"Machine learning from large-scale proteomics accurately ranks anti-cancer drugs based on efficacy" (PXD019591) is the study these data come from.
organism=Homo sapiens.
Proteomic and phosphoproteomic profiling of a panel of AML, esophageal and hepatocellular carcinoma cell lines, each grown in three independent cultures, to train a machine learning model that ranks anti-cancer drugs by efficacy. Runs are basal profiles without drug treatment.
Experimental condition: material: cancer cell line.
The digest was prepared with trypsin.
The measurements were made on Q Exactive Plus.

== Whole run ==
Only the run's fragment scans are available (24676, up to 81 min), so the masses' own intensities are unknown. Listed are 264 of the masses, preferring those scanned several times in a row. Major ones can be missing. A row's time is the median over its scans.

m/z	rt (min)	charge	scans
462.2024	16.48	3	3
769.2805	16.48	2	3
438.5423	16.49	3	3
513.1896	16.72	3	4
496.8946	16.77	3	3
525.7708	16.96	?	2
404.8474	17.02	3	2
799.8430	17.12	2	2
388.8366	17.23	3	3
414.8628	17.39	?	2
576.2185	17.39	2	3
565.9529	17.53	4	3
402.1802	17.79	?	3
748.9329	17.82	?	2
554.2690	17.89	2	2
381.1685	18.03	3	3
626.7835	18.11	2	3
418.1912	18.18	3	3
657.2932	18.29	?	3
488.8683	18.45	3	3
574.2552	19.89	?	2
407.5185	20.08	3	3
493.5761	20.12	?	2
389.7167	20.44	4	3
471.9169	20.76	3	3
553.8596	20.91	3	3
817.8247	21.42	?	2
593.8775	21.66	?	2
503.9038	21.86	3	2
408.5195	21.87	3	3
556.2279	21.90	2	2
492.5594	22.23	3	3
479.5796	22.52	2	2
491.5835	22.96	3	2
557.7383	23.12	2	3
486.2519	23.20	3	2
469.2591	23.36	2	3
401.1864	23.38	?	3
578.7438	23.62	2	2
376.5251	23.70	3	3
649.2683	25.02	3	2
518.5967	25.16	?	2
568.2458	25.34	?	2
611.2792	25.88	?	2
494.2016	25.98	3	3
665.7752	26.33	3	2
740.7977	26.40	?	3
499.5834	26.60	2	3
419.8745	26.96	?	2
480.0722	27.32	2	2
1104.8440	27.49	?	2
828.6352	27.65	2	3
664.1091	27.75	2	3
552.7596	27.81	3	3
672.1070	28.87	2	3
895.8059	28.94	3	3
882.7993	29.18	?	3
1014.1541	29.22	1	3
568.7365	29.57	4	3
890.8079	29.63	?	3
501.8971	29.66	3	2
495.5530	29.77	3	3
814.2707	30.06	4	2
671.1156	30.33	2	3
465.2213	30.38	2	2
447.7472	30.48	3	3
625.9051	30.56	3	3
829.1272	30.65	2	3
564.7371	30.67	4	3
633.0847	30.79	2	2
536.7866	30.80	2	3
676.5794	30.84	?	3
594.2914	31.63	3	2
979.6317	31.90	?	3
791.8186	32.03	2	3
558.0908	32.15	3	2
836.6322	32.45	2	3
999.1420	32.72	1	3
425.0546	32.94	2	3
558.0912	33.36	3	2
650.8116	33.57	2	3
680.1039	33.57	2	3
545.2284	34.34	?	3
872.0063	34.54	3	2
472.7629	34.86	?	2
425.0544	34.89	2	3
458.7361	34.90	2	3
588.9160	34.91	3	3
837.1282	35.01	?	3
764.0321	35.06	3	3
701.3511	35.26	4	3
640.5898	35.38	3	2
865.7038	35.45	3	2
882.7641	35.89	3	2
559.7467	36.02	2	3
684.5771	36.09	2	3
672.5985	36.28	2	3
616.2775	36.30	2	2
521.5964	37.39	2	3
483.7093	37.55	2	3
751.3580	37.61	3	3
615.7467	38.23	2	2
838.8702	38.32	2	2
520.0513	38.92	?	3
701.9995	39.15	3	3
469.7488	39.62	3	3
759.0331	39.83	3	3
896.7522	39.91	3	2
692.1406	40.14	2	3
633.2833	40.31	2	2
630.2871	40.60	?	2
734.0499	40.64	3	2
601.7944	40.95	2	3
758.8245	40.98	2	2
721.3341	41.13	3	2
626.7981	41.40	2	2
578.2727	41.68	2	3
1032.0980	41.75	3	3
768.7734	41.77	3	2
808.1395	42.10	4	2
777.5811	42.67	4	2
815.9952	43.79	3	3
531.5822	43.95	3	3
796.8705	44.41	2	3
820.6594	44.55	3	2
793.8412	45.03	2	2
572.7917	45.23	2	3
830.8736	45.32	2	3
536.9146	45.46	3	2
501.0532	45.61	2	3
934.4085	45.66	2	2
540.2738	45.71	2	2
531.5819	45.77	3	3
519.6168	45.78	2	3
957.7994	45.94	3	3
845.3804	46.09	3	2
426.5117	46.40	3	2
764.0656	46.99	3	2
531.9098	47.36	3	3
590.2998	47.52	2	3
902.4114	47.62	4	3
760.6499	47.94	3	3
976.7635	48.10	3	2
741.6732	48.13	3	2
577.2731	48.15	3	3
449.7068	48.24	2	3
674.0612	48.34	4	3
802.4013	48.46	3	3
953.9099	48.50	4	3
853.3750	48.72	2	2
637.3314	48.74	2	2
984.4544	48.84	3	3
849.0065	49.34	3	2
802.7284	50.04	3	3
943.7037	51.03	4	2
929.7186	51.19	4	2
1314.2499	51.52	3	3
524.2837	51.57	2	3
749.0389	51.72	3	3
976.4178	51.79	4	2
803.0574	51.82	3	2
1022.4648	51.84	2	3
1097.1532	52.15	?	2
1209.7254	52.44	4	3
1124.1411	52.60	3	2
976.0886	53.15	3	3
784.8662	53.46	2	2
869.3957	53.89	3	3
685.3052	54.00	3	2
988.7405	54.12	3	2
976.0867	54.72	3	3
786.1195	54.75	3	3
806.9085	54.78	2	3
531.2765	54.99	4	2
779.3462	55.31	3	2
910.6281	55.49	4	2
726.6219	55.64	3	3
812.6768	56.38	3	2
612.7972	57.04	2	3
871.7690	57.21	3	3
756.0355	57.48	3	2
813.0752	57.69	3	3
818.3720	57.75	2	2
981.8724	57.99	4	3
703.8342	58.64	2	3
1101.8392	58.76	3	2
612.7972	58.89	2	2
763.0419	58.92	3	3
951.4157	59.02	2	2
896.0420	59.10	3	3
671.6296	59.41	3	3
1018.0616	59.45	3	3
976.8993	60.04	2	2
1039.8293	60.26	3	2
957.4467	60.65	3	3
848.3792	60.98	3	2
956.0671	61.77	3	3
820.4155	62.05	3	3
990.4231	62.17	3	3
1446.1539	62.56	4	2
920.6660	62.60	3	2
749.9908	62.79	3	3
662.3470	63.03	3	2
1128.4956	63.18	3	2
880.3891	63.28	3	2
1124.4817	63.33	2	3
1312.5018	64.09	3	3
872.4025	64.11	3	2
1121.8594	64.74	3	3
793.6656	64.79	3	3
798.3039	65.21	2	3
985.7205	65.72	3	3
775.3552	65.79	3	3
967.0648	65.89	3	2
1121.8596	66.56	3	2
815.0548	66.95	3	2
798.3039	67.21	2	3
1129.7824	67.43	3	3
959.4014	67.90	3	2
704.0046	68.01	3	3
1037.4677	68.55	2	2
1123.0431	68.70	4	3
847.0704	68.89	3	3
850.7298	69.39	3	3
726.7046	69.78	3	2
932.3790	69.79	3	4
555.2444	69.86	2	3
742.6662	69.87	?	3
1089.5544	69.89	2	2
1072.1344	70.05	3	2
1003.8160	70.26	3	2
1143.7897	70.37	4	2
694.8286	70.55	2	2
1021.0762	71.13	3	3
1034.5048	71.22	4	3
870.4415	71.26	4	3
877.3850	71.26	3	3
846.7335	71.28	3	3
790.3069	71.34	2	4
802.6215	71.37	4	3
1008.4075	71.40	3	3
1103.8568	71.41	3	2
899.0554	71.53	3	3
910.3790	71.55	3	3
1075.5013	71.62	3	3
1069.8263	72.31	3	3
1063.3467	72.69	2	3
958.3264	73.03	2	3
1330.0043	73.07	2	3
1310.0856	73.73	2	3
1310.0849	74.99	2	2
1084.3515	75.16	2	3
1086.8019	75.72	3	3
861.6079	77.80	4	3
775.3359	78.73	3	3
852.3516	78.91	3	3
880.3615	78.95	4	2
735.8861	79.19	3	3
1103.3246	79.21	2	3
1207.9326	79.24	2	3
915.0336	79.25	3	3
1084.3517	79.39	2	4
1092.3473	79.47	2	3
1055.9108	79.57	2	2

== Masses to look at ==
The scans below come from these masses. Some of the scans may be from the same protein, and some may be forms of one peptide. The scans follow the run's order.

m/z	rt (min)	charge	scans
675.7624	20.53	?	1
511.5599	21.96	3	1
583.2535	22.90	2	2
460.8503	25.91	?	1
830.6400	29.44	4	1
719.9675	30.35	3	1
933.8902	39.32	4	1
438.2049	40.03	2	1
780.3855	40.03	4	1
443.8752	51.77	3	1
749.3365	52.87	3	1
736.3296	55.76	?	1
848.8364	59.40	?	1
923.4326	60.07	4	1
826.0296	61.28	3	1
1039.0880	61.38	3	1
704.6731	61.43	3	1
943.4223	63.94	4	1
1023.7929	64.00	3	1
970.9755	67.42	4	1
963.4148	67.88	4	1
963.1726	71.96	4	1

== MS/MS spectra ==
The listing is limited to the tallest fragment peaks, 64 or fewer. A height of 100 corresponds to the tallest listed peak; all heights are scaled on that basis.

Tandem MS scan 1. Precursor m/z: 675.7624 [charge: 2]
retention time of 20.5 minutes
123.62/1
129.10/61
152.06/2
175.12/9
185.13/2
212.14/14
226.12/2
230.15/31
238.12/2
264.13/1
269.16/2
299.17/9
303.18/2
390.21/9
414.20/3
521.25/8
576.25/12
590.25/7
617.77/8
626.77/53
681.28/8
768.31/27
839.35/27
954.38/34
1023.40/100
Peptide candidates:
- TKS[Phospho]DASC[Carbamidomethyl]MSQR: 99%
Source protein: Ras association domain-containing protein 4 (RASSF4, Q9H2L5)
Interpreted peaks:
mz,ion
1023.40,y9-H3PO4
626.77,p-H3PO4 2+
954.38,y8
230.15,b2
768.31,y6
839.35,y7
212.14,b2-H2O
576.25,y10-H3PO4 2+
175.12,y1
390.21,y3
299.17,b3-H3PO4
681.28,y5
521.25,y4
414.20,b4-H3PO4
303.18,y2

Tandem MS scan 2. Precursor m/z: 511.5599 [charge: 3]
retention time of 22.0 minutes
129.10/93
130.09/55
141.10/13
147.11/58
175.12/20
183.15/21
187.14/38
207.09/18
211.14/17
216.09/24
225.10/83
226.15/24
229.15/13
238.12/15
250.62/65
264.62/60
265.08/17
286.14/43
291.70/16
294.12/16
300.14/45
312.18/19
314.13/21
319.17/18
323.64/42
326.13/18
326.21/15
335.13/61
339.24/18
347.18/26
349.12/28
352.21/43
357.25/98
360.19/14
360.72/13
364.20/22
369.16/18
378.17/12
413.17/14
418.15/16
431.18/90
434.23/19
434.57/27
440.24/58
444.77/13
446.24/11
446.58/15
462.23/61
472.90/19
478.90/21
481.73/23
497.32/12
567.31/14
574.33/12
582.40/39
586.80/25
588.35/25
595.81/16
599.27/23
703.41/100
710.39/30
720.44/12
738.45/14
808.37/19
Peptide candidates:
- HSHS[Phospho]PASS[Phospho]PKPLK: 90%
Source protein: Junctophilin-1 (JPH1, Q9HDC5)
Interpreted peaks:
mz,ion
357.25,y3
129.10,y1-H2O
431.18,b4-H3PO4
225.10,b2
264.62,b5-H3PO4 2+
147.11,y1
130.09,y1-NH3
300.14,b6-H3PO4 2+
582.40,y5
349.12,b6 2+
216.09,b4-H3PO4 2+
599.27,b6-H3PO4
478.90,p-H3PO4 3+
207.09,b2-H2O
339.24,y3-H2O
265.08,b4 2+
291.70,y5 2+
326.21,y6-H3PO4 2+
738.45,y7-H3PO4

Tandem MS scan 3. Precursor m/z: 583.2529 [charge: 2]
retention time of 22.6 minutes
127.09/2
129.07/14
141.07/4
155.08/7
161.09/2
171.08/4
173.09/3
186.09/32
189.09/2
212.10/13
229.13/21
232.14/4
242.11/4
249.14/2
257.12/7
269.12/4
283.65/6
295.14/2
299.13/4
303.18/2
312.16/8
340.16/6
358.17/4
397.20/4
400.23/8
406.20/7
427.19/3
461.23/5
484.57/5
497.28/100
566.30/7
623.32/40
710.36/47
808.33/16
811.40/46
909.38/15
Peptide candidates:
- GAGATSGS[Phospho]PPAGR: 99%
Source protein: Methylated-DNA--protein-cysteine methyltransferase (MGMT, P16455)
Interpreted peaks:
mz,ion
497.28,y5
710.36,y8-H3PO4
811.40,y9-H3PO4
623.32,y7-H3PO4
186.09,b3
229.13,a4
808.33,y8
909.38,y9
129.07,b2
400.23,y4
312.16,y7-H3PO4 2+
257.12,b4
155.08,AT-H2O internal
566.30,y6-H3PO4
406.20,y9-H3PO4 2+
283.65,y6-H3PO4 2+
340.16,b5-H2O
358.17,b5
232.14,y2
171.08,TS-H2O internal
173.09,AT internal
427.19,b6-H2O
303.18,y3
189.09,TS internal
161.09,TS-CO internal

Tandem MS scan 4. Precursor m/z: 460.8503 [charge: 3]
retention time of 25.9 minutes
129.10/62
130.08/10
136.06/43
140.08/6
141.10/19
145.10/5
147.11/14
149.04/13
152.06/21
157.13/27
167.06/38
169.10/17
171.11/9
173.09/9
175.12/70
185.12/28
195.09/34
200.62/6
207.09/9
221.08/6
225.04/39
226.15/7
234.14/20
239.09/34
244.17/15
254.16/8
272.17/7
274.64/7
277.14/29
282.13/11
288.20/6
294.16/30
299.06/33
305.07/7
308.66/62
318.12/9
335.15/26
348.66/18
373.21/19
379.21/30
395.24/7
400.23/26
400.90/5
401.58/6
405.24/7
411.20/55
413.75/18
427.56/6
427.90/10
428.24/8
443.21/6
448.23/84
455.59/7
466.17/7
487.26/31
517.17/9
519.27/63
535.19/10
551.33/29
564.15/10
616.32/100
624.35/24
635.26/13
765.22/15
Peptide candidates:
- GHS[Phospho]SDSNPAIC[Carbamidomethyl]R: 55%
- GHSS[Phospho]DSNPAIC[Carbamidomethyl]R: 35%
- GHSSDS[Phospho]NPAIC[Carbamidomethyl]R: 5%
The peaks do not settle the modification site.
Source protein: RRP12-like protein (RRP12, Q5JTH9)
Interpreted peaks (first sequence):
mz,ion
616.32,y5
448.23,y3
175.12,y1
519.27,y4
308.66,y5 2+
195.09,b2
335.15,y2
765.22,b7
564.15,b5
318.12,y2-NH3
466.17,b5-H3PO4

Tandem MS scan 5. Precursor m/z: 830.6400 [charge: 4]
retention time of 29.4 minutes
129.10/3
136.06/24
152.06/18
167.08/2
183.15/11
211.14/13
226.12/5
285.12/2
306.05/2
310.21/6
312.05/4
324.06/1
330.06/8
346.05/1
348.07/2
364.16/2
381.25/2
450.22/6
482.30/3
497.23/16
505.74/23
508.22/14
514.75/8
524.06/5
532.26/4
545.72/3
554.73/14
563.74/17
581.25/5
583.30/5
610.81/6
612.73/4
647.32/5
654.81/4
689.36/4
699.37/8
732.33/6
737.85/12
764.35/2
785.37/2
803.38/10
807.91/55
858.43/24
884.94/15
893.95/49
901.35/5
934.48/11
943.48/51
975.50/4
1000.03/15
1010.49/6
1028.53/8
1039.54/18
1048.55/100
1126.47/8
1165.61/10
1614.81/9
Peptide candidates:
- GSAS[Phospho]PHKSS[Phospho]PQPLVATPSQHHQQQQQQIK: 55%
- GSAS[Phospho]PHKS[Phospho]SPQPLVATPSQHHQQQQQQIK: 15%
- GS[Phospho]ASPHKSS[Phospho]PQPLVATPSQHHQQQQQQIK: 10%
- anything else: 20%
The peaks do not settle the modification site.
Source protein: CXXC-type zinc finger protein 1 (CXXC1, Q9P0U4)
Interpreted peaks (first sequence):
mz,ion
1048.55,y18 2+
807.91,y13 2+
943.48,y16 2+
893.95,y15 2+
858.43,y14 2+
1039.54,y18-H2O 2+
563.74,b11-H3PO4 2+
884.94,y15-H2O 2+
1000.03,y17 2+
211.14,PL internal
183.15,PL-CO internal
934.48,y16-H2O 2+
1165.61,y9
1614.81,y13
1126.47,b11-H3PO4
699.37,y18 3+
310.21,PLV internal
226.12,PQ internal
901.35,b9-H3PO4
583.30,y9 2+
647.32,b7-H3PO4
612.73,b11 2+
482.30,PLVAT internal
129.10,y1-H2O
285.12,b4-H3PO4
381.25,PLVA internal

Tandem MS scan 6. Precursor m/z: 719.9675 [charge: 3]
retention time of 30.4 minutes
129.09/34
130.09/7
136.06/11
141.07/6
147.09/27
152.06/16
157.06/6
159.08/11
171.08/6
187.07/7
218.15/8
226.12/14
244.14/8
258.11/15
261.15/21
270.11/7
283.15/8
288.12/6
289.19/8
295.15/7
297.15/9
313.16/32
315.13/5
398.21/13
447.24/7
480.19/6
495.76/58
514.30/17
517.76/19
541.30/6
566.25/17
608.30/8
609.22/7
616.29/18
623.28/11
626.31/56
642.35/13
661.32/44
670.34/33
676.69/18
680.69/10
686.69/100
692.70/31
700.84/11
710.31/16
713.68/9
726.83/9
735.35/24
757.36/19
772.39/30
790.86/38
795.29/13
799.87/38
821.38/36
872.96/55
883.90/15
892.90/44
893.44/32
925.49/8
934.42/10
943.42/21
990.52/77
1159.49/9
Peptide candidates:
- SSTGEES[Phospho]GSEHPPAVPMHNK: 90%
- SSTGEESGS[Phospho]EHPPAVPMHNK: 5%
The peaks do not settle the modification site.
Source protein: Ribosomal RNA processing protein 1 homolog B (RRP1B, Q14684)
Interpreted peaks (first sequence):
mz,ion
990.52,y9
495.76,y9 2+
626.31,y5
892.90,y17-H3PO4 2+
799.87,y15-H3PO4 2+
735.35,y14-H3PO4 2+
943.42,y18-H3PO4 2+
261.15,y2
258.11,b3-H2O
398.21,y3
700.84,y13 2+
130.09,y1-NH3
447.24,y8 2+
270.11,TGE-H2O internal
288.12,TGE internal
157.06,b2-H2O
315.13,b4-H2O

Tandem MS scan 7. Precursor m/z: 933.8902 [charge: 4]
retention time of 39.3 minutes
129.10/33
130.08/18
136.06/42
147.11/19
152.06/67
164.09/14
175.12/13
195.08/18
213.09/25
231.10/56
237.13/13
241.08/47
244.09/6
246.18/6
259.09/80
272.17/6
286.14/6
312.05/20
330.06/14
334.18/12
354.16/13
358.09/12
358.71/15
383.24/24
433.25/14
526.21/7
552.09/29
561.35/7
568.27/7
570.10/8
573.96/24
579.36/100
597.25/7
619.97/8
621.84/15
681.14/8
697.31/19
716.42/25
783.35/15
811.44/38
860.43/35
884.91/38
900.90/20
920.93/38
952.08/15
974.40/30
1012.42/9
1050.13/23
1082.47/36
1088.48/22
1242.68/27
Peptide candidates:
- EELN[Deamidated]GAMEHTNSNES[Phospho]DSSPGRS[Phospho]PMQAVHPVHVK: 85%
- anything else: 15%
Source protein: Forkhead box protein P1 (FOXP1, Q9H334)
Interpreted peaks:
mz,ion
579.36,y5
259.09,b2
231.10,a2
241.08,b2-H2O
811.44,y15-H3PO4 2+
860.43,y15 2+
129.10,y1-H2O
1242.68,y11
716.42,y6
383.24,y3
573.96,y15 3+
1088.48,y19 2+
147.11,y1
130.08,y1-NH3
358.71,y6 2+
621.84,y11 2+
433.25,VHPV internal
354.16,b3-H2O
237.13,VH internal
334.18,VHP internal
597.25,b6-H2O
526.21,b5-H2O
286.14,LN[Deamidated]G internal
244.09,NE internal
246.18,y2

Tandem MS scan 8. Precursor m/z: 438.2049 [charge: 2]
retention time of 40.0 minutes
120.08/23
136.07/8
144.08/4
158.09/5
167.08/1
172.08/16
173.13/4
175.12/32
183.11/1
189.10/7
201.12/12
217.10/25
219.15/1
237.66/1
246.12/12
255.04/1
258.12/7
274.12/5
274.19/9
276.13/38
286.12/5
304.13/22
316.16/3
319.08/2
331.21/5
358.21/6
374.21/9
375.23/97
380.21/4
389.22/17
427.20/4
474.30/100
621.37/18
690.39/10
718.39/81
Peptide candidates:
- SS[Phospho]FVTVR: 80%
- S[Phospho]SFVTVR: 20%
The peaks do not settle the modification site.
Source protein: Unconventional myosin-IXb (MYO9B, Q13459)
Interpreted peaks (first sequence):
mz,ion
474.30,y4
375.23,y3
175.12,y1
120.08,F immonium
304.13,b3-H3PO4
621.37,y5
389.22,p-H3PO4 2+
201.12,VT internal
690.39,y6-H3PO4
274.19,y2
358.21,y3-NH3
158.09,y1-NH3
173.13,VT-CO internal
255.04,b2
183.11,VT-H2O internal
237.66,y4 2+

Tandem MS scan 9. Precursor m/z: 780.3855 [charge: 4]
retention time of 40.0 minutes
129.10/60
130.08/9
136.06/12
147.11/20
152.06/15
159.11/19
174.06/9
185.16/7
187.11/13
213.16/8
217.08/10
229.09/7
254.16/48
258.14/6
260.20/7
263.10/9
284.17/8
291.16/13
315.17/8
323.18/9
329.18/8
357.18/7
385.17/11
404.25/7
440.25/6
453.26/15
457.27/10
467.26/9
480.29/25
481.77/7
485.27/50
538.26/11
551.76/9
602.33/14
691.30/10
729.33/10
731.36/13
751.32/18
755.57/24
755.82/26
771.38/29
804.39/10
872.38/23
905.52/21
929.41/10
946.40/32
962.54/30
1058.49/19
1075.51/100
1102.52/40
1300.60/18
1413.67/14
Peptide candidates:
- RPSC[Carbamidomethyl]PLKEPS[Phospho]PQN[Deamidated]GNITAQGPSIQPVHK: 55%
- RPSC[Carbamidomethyl]PLKEPS[Phospho]PQNGN[Deamidated]ITAQGPSIQPVHK: 20%
- RPSC[Carbamidomethyl]PLKEPS[Phospho]PQNGNITAQGPSIQPVHK via the M+1 peak: 10%
- anything else: 15%
The extra dalton could be deamidation or an isotope peak.
Source protein: Ras association domain-containing protein 4 (RASSF4, Q9H2L5)
Interpreted peaks (first sequence):
mz,ion
129.10,y1-H2O
254.16,b2
962.54,y9
480.29,y4
872.38,b15 2+
905.52,y8
147.11,y1
453.26,y8 2+
729.33,b12 2+
323.18,b3-H2O
329.18,NIT internal
284.17,y2
481.77,y9 2+

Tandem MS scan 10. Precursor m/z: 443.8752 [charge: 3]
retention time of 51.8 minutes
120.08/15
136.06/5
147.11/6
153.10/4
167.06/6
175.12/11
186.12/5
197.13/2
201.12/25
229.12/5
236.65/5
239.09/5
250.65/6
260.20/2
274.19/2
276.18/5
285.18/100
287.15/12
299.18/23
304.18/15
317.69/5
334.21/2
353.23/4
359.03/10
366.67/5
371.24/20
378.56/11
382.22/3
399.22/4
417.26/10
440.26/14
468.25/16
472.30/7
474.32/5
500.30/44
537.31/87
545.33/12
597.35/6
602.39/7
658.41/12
Peptide candidates:
- FRLT[Phospho]PPS[Phospho]PVR: 99%
Source protein: Protein phosphatase 1 regulatory subunit 35 (PPP1R35, Q8TAP8)
Interpreted peaks:
mz,ion
537.31,y5-H3PO4
500.30,b4-H3PO4
299.18,b5-H3PO4 2+
371.24,y3
120.08,F immonium
304.18,b2
440.26,y4-H3PO4
287.15,b2-NH3
175.12,y1
417.26,b3
250.65,b4-H3PO4 2+
597.35,b5-H3PO4
317.69,y6-H3PO4 2+
186.12,y3 2+
366.67,y6 2+
353.23,y3-H2O
274.19,y2
197.13,PV internal

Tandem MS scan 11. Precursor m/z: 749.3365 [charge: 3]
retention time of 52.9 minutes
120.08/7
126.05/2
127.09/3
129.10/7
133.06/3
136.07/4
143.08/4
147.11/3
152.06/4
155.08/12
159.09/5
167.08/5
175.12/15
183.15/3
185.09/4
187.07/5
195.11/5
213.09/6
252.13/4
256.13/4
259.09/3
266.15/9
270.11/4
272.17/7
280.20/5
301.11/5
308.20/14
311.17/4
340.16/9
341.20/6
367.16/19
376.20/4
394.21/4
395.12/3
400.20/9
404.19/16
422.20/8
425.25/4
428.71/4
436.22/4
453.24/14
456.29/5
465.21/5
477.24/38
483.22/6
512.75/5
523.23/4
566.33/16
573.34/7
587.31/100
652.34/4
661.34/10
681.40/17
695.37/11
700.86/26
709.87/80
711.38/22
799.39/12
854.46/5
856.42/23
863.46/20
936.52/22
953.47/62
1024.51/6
Peptide candidates:
- AAS[Phospho]QILENGEEAPGPDPSLDR: 99%
Source protein: Synaptotagmin-like protein 1 (SYTL1, Q8IYJ3)
Interpreted peaks:
mz,ion
587.31,y5
953.47,y9
477.24,y9 2+
856.42,y8
367.16,PGPD internal
566.33,b6-H3PO4
175.12,y1
453.24,b5-H3PO4
155.08,PG internal
799.39,y7
695.37,b7-H3PO4
340.16,b4-H3PO4
400.20,y7 2+
213.09,PD internal
1024.51,y10
512.75,y10 2+
301.11,ENG internal
187.07,GE internal
167.08,PS-H2O internal
185.09,PS internal
270.11,GPD internal
428.71,y8 2+
252.13,PGP internal
143.08,b2
259.09,EE internal
127.09,PG-CO internal

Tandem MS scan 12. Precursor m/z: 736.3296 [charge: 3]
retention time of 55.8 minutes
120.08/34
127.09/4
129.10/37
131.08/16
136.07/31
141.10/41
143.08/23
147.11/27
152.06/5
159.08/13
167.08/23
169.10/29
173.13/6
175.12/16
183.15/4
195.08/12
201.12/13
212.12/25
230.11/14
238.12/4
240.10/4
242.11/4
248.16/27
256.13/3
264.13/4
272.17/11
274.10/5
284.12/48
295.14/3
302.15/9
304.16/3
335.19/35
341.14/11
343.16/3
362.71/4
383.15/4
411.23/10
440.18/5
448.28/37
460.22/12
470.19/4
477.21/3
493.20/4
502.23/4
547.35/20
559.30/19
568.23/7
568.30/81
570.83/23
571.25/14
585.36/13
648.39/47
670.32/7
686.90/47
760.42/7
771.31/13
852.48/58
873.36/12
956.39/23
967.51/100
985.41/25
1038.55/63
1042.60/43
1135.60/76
Peptide candidates:
- AASADS[Phospho]TTEGTPADGFTVLSTK: 45%
- AASADSTT[Phospho]EGTPADGFTVLSTK: 25%
- AASADST[Phospho]TEGTPADGFTVLSTK: 20%
- AAS[Phospho]ADSTTEGTPADGFTVLSTK: 5%
The peaks do not settle the modification site.
Source protein: Core histone macro-H2A.1 (MACROH2A1, O75367)
Interpreted peaks (first sequence):
mz,ion
967.51,y9
568.30,y11 2+
1135.60,y11
1038.55,y10
852.48,y8
284.12,PAD internal
648.39,y6
141.10,PA-CO internal
129.10,y1-H2O
448.28,y4
335.19,y3
120.08,F immonium
169.10,PA internal
147.11,y1
248.16,y2
143.08,b2
547.35,y5
559.30,y11-H2O 2+
230.11,b3
201.12,TV internal
873.36,b10-H3PO4
341.14,PADG internal
173.13,TV-CO internal
274.10,SAD internal
238.12,GTP-H2O internal
256.13,GTP internal

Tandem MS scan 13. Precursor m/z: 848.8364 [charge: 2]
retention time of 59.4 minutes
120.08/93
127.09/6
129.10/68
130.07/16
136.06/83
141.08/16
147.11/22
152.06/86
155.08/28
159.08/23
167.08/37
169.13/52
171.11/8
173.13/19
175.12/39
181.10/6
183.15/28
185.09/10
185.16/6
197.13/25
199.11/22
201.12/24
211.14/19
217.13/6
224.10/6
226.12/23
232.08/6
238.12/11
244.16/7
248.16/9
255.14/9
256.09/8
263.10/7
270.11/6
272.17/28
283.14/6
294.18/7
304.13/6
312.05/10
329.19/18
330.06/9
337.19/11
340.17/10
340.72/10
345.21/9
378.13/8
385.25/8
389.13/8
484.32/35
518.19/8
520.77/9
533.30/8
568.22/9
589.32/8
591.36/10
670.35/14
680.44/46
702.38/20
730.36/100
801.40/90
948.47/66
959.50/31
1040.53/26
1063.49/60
Peptide candidates:
- GTDDFDFAGS[Phospho]FQGPR: 99%
Source protein: CCAAT/enhancer-binding protein zeta (CEBPZ, Q03701)
Interpreted peaks:
mz,ion
730.36,y7-H3PO4
120.08,F immonium
801.40,y8-H3PO4
948.47,y9-H3PO4
1063.49,y10-H3PO4
175.12,y1
272.17,y2
159.08,b2
329.19,y3
255.14,y2-NH3
389.13,b4
518.19,b5-H2O
378.13,DDF internal
256.09,b3-H2O
283.14,QGP internal

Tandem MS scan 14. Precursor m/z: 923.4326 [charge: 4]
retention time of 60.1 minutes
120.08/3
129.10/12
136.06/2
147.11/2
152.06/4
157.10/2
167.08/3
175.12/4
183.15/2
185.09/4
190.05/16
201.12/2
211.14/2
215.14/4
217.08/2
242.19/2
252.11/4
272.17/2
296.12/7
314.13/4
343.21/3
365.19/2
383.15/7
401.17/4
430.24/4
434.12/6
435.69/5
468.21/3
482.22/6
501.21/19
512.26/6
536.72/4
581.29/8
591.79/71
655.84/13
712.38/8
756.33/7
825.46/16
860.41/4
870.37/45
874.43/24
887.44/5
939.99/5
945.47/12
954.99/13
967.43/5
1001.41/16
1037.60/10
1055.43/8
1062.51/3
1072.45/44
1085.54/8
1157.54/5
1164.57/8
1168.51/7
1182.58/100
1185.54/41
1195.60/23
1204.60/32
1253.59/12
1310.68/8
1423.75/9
Peptide candidates:
- HNLFEDNMALPSESVSSLT[Phospho]DLKPPTGSNQASPAR: 40%
- HNLFEDNMALPSESVSS[Phospho]LTDLKPPTGSNQASPAR: 30%
- HNLFEDNMALPSESVS[Phospho]SLTDLKPPTGSNQASPAR: 25%
The peaks do not settle the modification site.
Source protein: Protein Niban 1 (NIBAN1, Q9BZQ8)
Interpreted peaks (first sequence):
mz,ion
1182.58,y12
591.79,y12 2+
870.37,b7
1072.45,b9
1185.54,b10
1204.60,y24-H3PO4 2+
501.21,b8 2+
1001.41,b8
954.99,y19-H3PO4 2+
655.84,y13 2+
1253.59,y24 2+
1423.75,y14
1085.54,y11
1164.57,y12-H2O
1055.43,b9-NH3
1310.68,y13
712.38,y14 2+
1168.51,b10-NH3
756.33,b6
296.12,PSE-H2O internal
512.26,b4
887.44,y9
1157.54,a10
435.69,b7 2+
860.41,y16 2+
185.09,PS internal
314.13,PSE internal
536.72,b9 2+
401.17,PSES internal
430.24,y4
175.12,y1
252.11,b2
343.21,y3
167.08,PS-H2O internal
120.08,F immonium
242.19,LK internal
217.08,SE internal
183.15,LP-CO internal
365.19,b3
211.14,LP internal
201.12,SL internal
157.10,PS-CO internal

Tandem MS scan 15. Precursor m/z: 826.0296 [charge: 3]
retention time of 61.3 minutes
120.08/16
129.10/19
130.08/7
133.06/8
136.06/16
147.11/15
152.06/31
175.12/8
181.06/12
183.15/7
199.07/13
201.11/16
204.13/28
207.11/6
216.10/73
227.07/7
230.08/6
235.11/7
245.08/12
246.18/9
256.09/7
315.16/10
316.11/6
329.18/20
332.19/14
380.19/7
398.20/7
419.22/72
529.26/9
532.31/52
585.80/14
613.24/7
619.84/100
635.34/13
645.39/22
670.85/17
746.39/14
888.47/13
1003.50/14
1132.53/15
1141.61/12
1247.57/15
Peptide candidates:
- SQLSFAEDIS[Phospho]ADEDDQILSQGK: 55%
- SQLS[Phospho]FAEDISADEDDQILSQGK: 40%
The peaks do not settle the modification site.
Source protein: Ribosomal RNA processing protein 1 homolog B (RRP1B, Q14684)
Interpreted peaks (first sequence):
mz,ion
216.10,b2
419.22,y4
532.31,y5
204.13,y2
645.39,y6
329.18,b3
129.10,y1-H2O
201.11,y4-H2O 2+
120.08,F immonium
147.11,y1
1247.57,y11
1132.53,y10
1003.50,y9
332.19,y3
199.07,b2-NH3
888.47,y8
245.08,ED internal
315.16,y3-NH3
398.20,b4-H2O
227.07,ED-H2O internal
235.11,SF internal
316.11,AED internal
207.11,SF-CO internal

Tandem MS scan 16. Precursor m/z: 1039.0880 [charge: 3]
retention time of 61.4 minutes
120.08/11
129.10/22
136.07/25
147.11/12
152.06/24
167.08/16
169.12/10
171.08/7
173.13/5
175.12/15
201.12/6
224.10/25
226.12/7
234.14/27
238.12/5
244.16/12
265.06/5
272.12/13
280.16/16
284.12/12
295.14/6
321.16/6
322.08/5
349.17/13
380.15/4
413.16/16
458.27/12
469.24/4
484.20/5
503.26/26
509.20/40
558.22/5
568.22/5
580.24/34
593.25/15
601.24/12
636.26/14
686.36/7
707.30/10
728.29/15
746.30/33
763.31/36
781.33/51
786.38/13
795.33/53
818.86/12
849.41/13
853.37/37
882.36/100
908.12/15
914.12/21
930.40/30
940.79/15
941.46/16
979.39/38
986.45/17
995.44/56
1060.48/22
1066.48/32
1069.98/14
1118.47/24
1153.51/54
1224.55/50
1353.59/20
Peptide candidates:
- TSTYDNVPS[Phospho]LPGS[Phospho]PGEEASALSSQAC[Carbamidomethyl]DSK: 98%
Source protein: Rho GTPase-activating protein 25 (ARHGAP25, P42331)
Interpreted peaks:
mz,ion
882.36,y8
995.44,y9
1153.51,y11
795.33,y7
781.33,b7
1224.55,y12
509.20,y4
979.39,y19 2+
853.37,y17-H3PO4 2+
580.24,y5
1066.48,y10
930.40,y19-H3PO4 2+
234.14,y2
1060.48,b10-H3PO4
129.10,y1-H2O
1353.59,y13
413.16,PGEE internal
272.12,b3-H2O
349.17,y3
818.86,y16 2+
284.12,PGE internal
147.11,y1
171.08,b2-H2O
201.12,LS internal
568.22,b5
322.08,PGS[Phospho] internal
484.20,PGEEA internal
173.13,LS-CO internal
265.06,PS[Phospho] internal
380.15,TYD internal

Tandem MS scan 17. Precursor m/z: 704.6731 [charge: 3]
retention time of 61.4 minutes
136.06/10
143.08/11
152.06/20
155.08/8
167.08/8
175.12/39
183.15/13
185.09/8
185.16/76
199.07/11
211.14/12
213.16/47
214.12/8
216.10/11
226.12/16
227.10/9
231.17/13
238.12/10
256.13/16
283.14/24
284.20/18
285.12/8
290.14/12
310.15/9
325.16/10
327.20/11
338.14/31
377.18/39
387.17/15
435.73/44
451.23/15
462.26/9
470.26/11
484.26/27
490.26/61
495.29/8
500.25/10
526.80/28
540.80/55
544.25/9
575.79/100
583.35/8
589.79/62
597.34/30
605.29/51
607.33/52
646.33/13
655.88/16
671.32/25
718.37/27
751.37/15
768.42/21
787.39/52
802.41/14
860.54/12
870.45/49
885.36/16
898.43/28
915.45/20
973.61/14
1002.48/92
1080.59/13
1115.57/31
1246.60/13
Peptide candidates:
- LVAAASPSAMLSQS[Phospho]LDLSDR: 99%
Source protein: Unconventional myosin-IXb (MYO9B, Q13459)
Interpreted peaks:
mz,ion
1002.48,y9-H3PO4
185.16,a2
490.26,y4
787.39,y7-H3PO4
605.29,y5
213.16,b2
377.18,y3
175.12,y1
1115.57,y10-H3PO4
718.37,y6
768.42,b9
915.45,y8-H3PO4
284.20,b3
885.36,y7
256.13,ASP internal
751.37,y14-H3PO4 2+
387.17,PSAM internal
1246.60,y11-H3PO4
290.14,y2
143.08,AA internal
216.10,SQ internal
238.12,ASP-H2O internal
500.25,PSAML internal
167.08,SP-H2O internal
185.09,SP internal
214.12,AAA internal
495.29,b6-H2O

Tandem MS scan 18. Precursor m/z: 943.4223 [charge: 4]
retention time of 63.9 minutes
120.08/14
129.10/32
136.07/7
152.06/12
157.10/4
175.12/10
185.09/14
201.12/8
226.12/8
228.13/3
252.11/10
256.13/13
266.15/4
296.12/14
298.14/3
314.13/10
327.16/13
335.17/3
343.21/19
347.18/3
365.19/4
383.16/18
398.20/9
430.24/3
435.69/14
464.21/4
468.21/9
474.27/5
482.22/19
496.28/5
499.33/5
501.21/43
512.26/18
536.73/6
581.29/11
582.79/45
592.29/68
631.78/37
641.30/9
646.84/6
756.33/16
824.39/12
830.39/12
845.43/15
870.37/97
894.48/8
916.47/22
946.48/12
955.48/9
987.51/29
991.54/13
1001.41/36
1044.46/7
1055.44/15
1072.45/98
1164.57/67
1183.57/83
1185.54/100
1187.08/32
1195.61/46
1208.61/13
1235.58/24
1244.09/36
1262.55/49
Peptide candidates:
- HNLFEDNMALPSES[Phospho]VSSLTDLKPPTGSNQAS[Phospho]PAR: 20%
- HNLFEDNMALPS[Phospho]ESVSSLTDLKPPTGSNQAS[Phospho]PAR: 15%
- HNLFEDNMALPSESVSS[Phospho]LTDLKPPTGSNQAS[Phospho]PAR: 15%
- HNLFEDNMALPSESVS[Phospho]SLTDLKPPTGSNQAS[Phospho]PAR: 10%
- anything else: 40%
The peaks do not settle the modification site.
Source protein: Protein Niban 1 (NIBAN1, Q9BZQ8), if the peptide is right
Interpreted peaks (first sequence):
mz,ion
1185.54,b10
1072.45,b9
870.37,b7
1164.57,y12-H3PO4
1262.55,y12
582.79,y12-H3PO4 2+
501.21,b8 2+
631.78,y12 2+
1001.41,b8
343.21,y3
512.26,b4
756.33,b6
1055.44,b9-NH3
120.08,F immonium
185.09,PS internal
435.69,b7 2+
296.12,PSE-H2O internal
256.13,PTG internal
175.12,y1
314.13,PSE internal
252.11,b2
641.30,b5
201.12,SL internal
536.73,b9 2+
646.84,y13-H3PO4 2+
157.10,PS-CO internal
464.21,y13 3+
365.19,b3
347.18,b3-H2O
228.13,NL internal

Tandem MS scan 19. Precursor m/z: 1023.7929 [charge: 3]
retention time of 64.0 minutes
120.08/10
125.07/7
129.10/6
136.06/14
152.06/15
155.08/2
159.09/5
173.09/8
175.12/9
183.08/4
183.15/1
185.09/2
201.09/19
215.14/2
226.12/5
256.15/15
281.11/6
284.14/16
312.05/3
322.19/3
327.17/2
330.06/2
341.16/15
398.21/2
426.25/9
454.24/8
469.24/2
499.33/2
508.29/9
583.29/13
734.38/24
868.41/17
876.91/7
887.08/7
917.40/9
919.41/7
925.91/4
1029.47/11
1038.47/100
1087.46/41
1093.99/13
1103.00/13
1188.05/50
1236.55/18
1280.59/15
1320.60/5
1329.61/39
Peptide candidates:
- EALPWGLEPQDVQSSDEMRS[Phospho]PEGYLR: 70%
- EALPWGLEPQDVQSS[Phospho]DEMRSPEGYLR: 10%
- EALPWGLEPQDVQS[Phospho]SDEMRSPEGYLR: 10%
The peaks do not settle the modification site.
Source protein: Zinc finger protein 768 (ZNF768, Q9H5H4)
Interpreted peaks (first sequence):
mz,ion
1038.47,y18-H3PO4 2+
1188.05,y21-H3PO4 2+
1087.46,y18 2+
1329.61,y23-H3PO4 2+
734.38,y6
201.09,b2
868.41,y15-H3PO4 2+
284.14,PW internal
256.15,PW-CO internal
341.16,PWG internal
1103.00,y19-H3PO4 2+
583.29,PWGLE internal
508.29,y4
175.12,y1
917.40,y15 2+
173.09,a2
454.24,LPWG internal
919.41,y23 3+
159.09,W immonium
226.12,PQ internal
183.08,b2-H2O

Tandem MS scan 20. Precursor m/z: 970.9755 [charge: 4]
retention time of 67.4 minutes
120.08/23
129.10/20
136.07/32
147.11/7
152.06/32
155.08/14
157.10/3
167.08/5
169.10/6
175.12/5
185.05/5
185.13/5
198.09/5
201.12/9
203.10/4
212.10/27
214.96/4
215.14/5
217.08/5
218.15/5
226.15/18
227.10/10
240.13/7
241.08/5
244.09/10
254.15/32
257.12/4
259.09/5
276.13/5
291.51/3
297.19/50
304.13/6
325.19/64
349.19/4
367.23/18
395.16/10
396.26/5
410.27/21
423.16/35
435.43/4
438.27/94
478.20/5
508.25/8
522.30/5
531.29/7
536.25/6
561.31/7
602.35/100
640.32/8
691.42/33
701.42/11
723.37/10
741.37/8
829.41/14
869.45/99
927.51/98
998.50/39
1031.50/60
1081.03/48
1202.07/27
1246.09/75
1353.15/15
Peptide candidates:
- AS[Phospho]AILPGVLGSETLSNEVFQESEEEKQPEVPSSLAK via the M+1 peak: 90%
Source protein: Protein Niban 1 (NIBAN1, Q9BZQ8)
Interpreted peaks:
mz,ion
602.35,y6
927.51,y9
438.27,b5-H3PO4
1246.09,y22 2+
325.19,b4-H3PO4
1031.50,y18 2+
1081.03,y19 2+
423.16,b4
691.42,b8-H3PO4
254.15,PGV internal
212.10,b3-H3PO4
120.08,F immonium
129.10,y1-H2O
367.23,LPGV internal
1353.15,y24 2+
155.08,PG internal
829.41,y15 2+
701.42,y7
227.10,PE internal
244.09,NE internal
201.12,y2-NH3
508.25,a5
147.11,y1
536.25,b5
241.08,EE-H2O internal
276.13,FQ internal
215.14,TL internal
217.08,SE internal
259.09,EE internal
185.13,AI internal
218.15,y2
157.10,GV internal

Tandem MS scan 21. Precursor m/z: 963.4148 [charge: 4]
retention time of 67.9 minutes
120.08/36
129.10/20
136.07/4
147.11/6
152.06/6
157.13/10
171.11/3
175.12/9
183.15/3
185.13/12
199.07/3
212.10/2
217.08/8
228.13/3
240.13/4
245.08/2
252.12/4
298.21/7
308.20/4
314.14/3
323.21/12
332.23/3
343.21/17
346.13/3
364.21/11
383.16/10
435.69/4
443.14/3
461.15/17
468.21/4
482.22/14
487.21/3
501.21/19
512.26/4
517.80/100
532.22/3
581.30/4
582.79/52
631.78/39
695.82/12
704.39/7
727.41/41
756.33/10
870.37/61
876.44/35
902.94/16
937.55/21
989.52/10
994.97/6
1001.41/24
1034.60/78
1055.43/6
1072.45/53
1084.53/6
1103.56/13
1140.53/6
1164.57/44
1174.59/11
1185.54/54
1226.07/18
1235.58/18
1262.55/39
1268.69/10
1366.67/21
Peptide candidates:
- HNLFEDNMALPSES[Phospho]VSS[Phospho]LTDLKPPTGSNQAS[Phospho]PAR: 20%
- HNLFEDNMALPS[Phospho]ESVSS[Phospho]LTDLKPPTGSNQAS[Phospho]PAR: 20%
- HNLFEDNMALPS[Phospho]ESVS[Phospho]SLTDLKPPTGSNQAS[Phospho]PAR: 15%
- HNLFEDNMALPSES[Phospho]VS[Phospho]SLTDLKPPTGSNQAS[Phospho]PAR: 15%
- anything else: 30%
The peaks do not settle the modification site.
Source protein: Protein Niban 1 (NIBAN1, Q9BZQ8), if the peptide is right
Interpreted peaks (first sequence):
mz,ion
870.37,b7
1185.54,b10
1072.45,b9
582.79,y12-H3PO4 2+
1164.57,y12-H3PO4
1262.55,y12
631.78,y12 2+
120.08,F immonium
1001.41,b8
501.21,b8 2+
343.21,y3
185.13,AL internal
323.21,KPP internal
695.82,y13 2+
157.13,AL-CO internal
756.33,b6
175.12,y1
217.08,SE internal
994.97,y19-H3PO4 2+
1055.43,b9-NH3
512.26,b4
435.69,b7 2+
314.14,PSE internal
199.07,SE-H2O internal
228.13,NL internal
245.08,ED internal

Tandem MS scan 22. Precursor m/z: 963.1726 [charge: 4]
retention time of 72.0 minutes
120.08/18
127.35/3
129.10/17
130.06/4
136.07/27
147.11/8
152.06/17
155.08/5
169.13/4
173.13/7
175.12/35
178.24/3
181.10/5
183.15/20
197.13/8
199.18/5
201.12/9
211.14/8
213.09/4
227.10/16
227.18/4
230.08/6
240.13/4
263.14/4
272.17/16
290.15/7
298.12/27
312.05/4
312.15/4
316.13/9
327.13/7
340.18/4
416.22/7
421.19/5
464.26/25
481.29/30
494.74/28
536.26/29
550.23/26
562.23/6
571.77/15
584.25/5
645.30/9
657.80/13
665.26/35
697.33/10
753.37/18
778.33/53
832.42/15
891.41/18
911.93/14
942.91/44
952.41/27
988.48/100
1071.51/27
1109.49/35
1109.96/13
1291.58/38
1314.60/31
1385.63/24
Peptide candidates:
- QRLT[Phospho]PRPS[Phospho]PSPMIESTPMSIAGDAT[Phospho]PLLDEMDR: 20%
- QRLT[Phospho]PRPSPS[Phospho]PMIESTPMSIAGDAT[Phospho]PLLDEMDR: 20%
- QRLT[Phospho]PRPSPSPMIEST[Phospho]PMSIAGDAT[Phospho]PLLDEMDR: 10%
- QRLTPRPS[Phospho]PS[Phospho]PMIESTPMSIAGDAT[Phospho]PLLDEMDR: 5%
- anything else: 45%
The peaks do not settle the modification site.
Source protein: Transcription elongation factor SPT6 (SUPT6H, Q7KZ85), if the peptide is right
Interpreted peaks (first sequence):
mz,ion
988.48,y8
778.33,y6
665.26,y5
175.12,y1
1314.60,y12-H3PO4
481.29,b4-H3PO4
536.26,y9-H3PO4 2+
494.74,y8 2+
298.12,SPM-H2O internal
1071.51,y9-H3PO4
550.23,y4
1385.63,y13-H3PO4
183.15,PL-CO internal
891.41,y7
832.42,b6
571.77,y10-H3PO4 2+
657.80,y12-H3PO4 2+
316.13,SPM internal
201.12,SI internal
211.14,PL internal
173.13,SI-CO internal
290.15,y2
562.23,b4-NH3
421.19,y3
584.25,b14 3+
199.18,LL-CO internal
227.18,LL internal

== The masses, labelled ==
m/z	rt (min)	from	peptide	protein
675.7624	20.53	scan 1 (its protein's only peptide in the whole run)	TKS[Phospho]DASC[Carbamidomethyl]MSQR	RASSF4 (rests on one peptide)
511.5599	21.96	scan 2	HSHS[Phospho]PASS[Phospho]PKPLK	JPH1
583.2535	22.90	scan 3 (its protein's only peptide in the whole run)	GAGATSGS[Phospho]PPAGR	MGMT (rests on one peptide)
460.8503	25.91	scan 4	GHS[Phospho]SDSNPAIC[Carbamidomethyl]R (site uncertain)	RRP12
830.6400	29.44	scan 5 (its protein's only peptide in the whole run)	GSAS[Phospho]PHKSS[Phospho]PQPLVATPSQHHQQQQQQIK (site uncertain)	CXXC1 (rests on one peptide)
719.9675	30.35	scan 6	SSTGEES[Phospho]GSEHPPAVPMHNK (site uncertain)	RRP1B
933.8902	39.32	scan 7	EELN[Deamidated]GAMEHTNSNES[Phospho]DSSPGRS[Phospho]PMQAVHPVHVK	FOXP1
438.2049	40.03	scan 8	SS[Phospho]FVTVR (site uncertain)	MYO9B
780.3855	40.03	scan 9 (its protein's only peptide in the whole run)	RPSC[Carbamidomethyl]PLKEPS[Phospho]PQN[Deamidated]GNITAQGPSIQPVHK (uncertain)	RASSF4 (rests on one peptide)
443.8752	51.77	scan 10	FRLT[Phospho]PPS[Phospho]PVR	PPP1R35
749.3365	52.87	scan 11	AAS[Phospho]QILENGEEAPGPDPSLDR	SYTL1
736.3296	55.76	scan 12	AASADS[Phospho]TTEGTPADGFTVLSTK (site uncertain)	MACROH2A1
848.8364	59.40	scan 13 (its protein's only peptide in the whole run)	GTDDFDFAGS[Phospho]FQGPR	CEBPZ (rests on one peptide)
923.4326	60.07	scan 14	HNLFEDNMALPSESVSSLT[Phospho]DLKPPTGSNQASPAR (site uncertain)	NIBAN1
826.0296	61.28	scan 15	SQLSFAEDIS[Phospho]ADEDDQILSQGK (site uncertain)	RRP1B
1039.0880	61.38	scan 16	TSTYDNVPS[Phospho]LPGS[Phospho]PGEEASALSSQAC[Carbamidomethyl]DSK	ARHGAP25
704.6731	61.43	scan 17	LVAAASPSAMLSQS[Phospho]LDLSDR	MYO9B
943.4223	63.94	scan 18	HNLFEDNMALPSES[Phospho]VSSLTDLKPPTGSNQAS[Phospho]PAR (only a guess)	NIBAN1, if the peptide is right
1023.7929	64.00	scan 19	EALPWGLEPQDVQSSDEMRS[Phospho]PEGYLR (site uncertain)	ZNF768
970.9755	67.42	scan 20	AS[Phospho]AILPGVLGSETLSNEVFQESEEEKQPEVPSSLAK via the M+1 peak	NIBAN1
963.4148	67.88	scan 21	HNLFEDNMALPSES[Phospho]VSS[Phospho]LTDLKPPTGSNQAS[Phospho]PAR (only a guess)	NIBAN1, if the peptide is right
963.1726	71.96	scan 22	QRLT[Phospho]PRPS[Phospho]PSPMIESTPMSIAGDAT[Phospho]PLLDEMDR (only a guess)	SUPT6H, if the peptide is right

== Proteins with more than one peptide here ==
- Scans 1 and 9: 2 peptides of Ras association domain-containing protein 4 (RASSF4, Q9H2L5). These scans cover residues 89-116 and 139-149 of its 321 residues.
- Scans 6 and 15: 2 peptides of Ribosomal RNA processing protein 1 homolog B (RRP1B, Q14684). These scans cover residues 341-362 and 452-471 of its 758 residues.
- Scans 8 and 17: 2 peptides of Unconventional myosin-IXb (MYO9B, Q13459). These scans cover residues 1318-1337 and 2049-2055 of its 2157 residues.
- Scans 14 and 20: 2 peptides of Protein Niban 1 (NIBAN1, Q9BZQ8). These scans cover residues 566-599 and 601-636 of its 928 residues. Scans 18 and 21 may belong here too.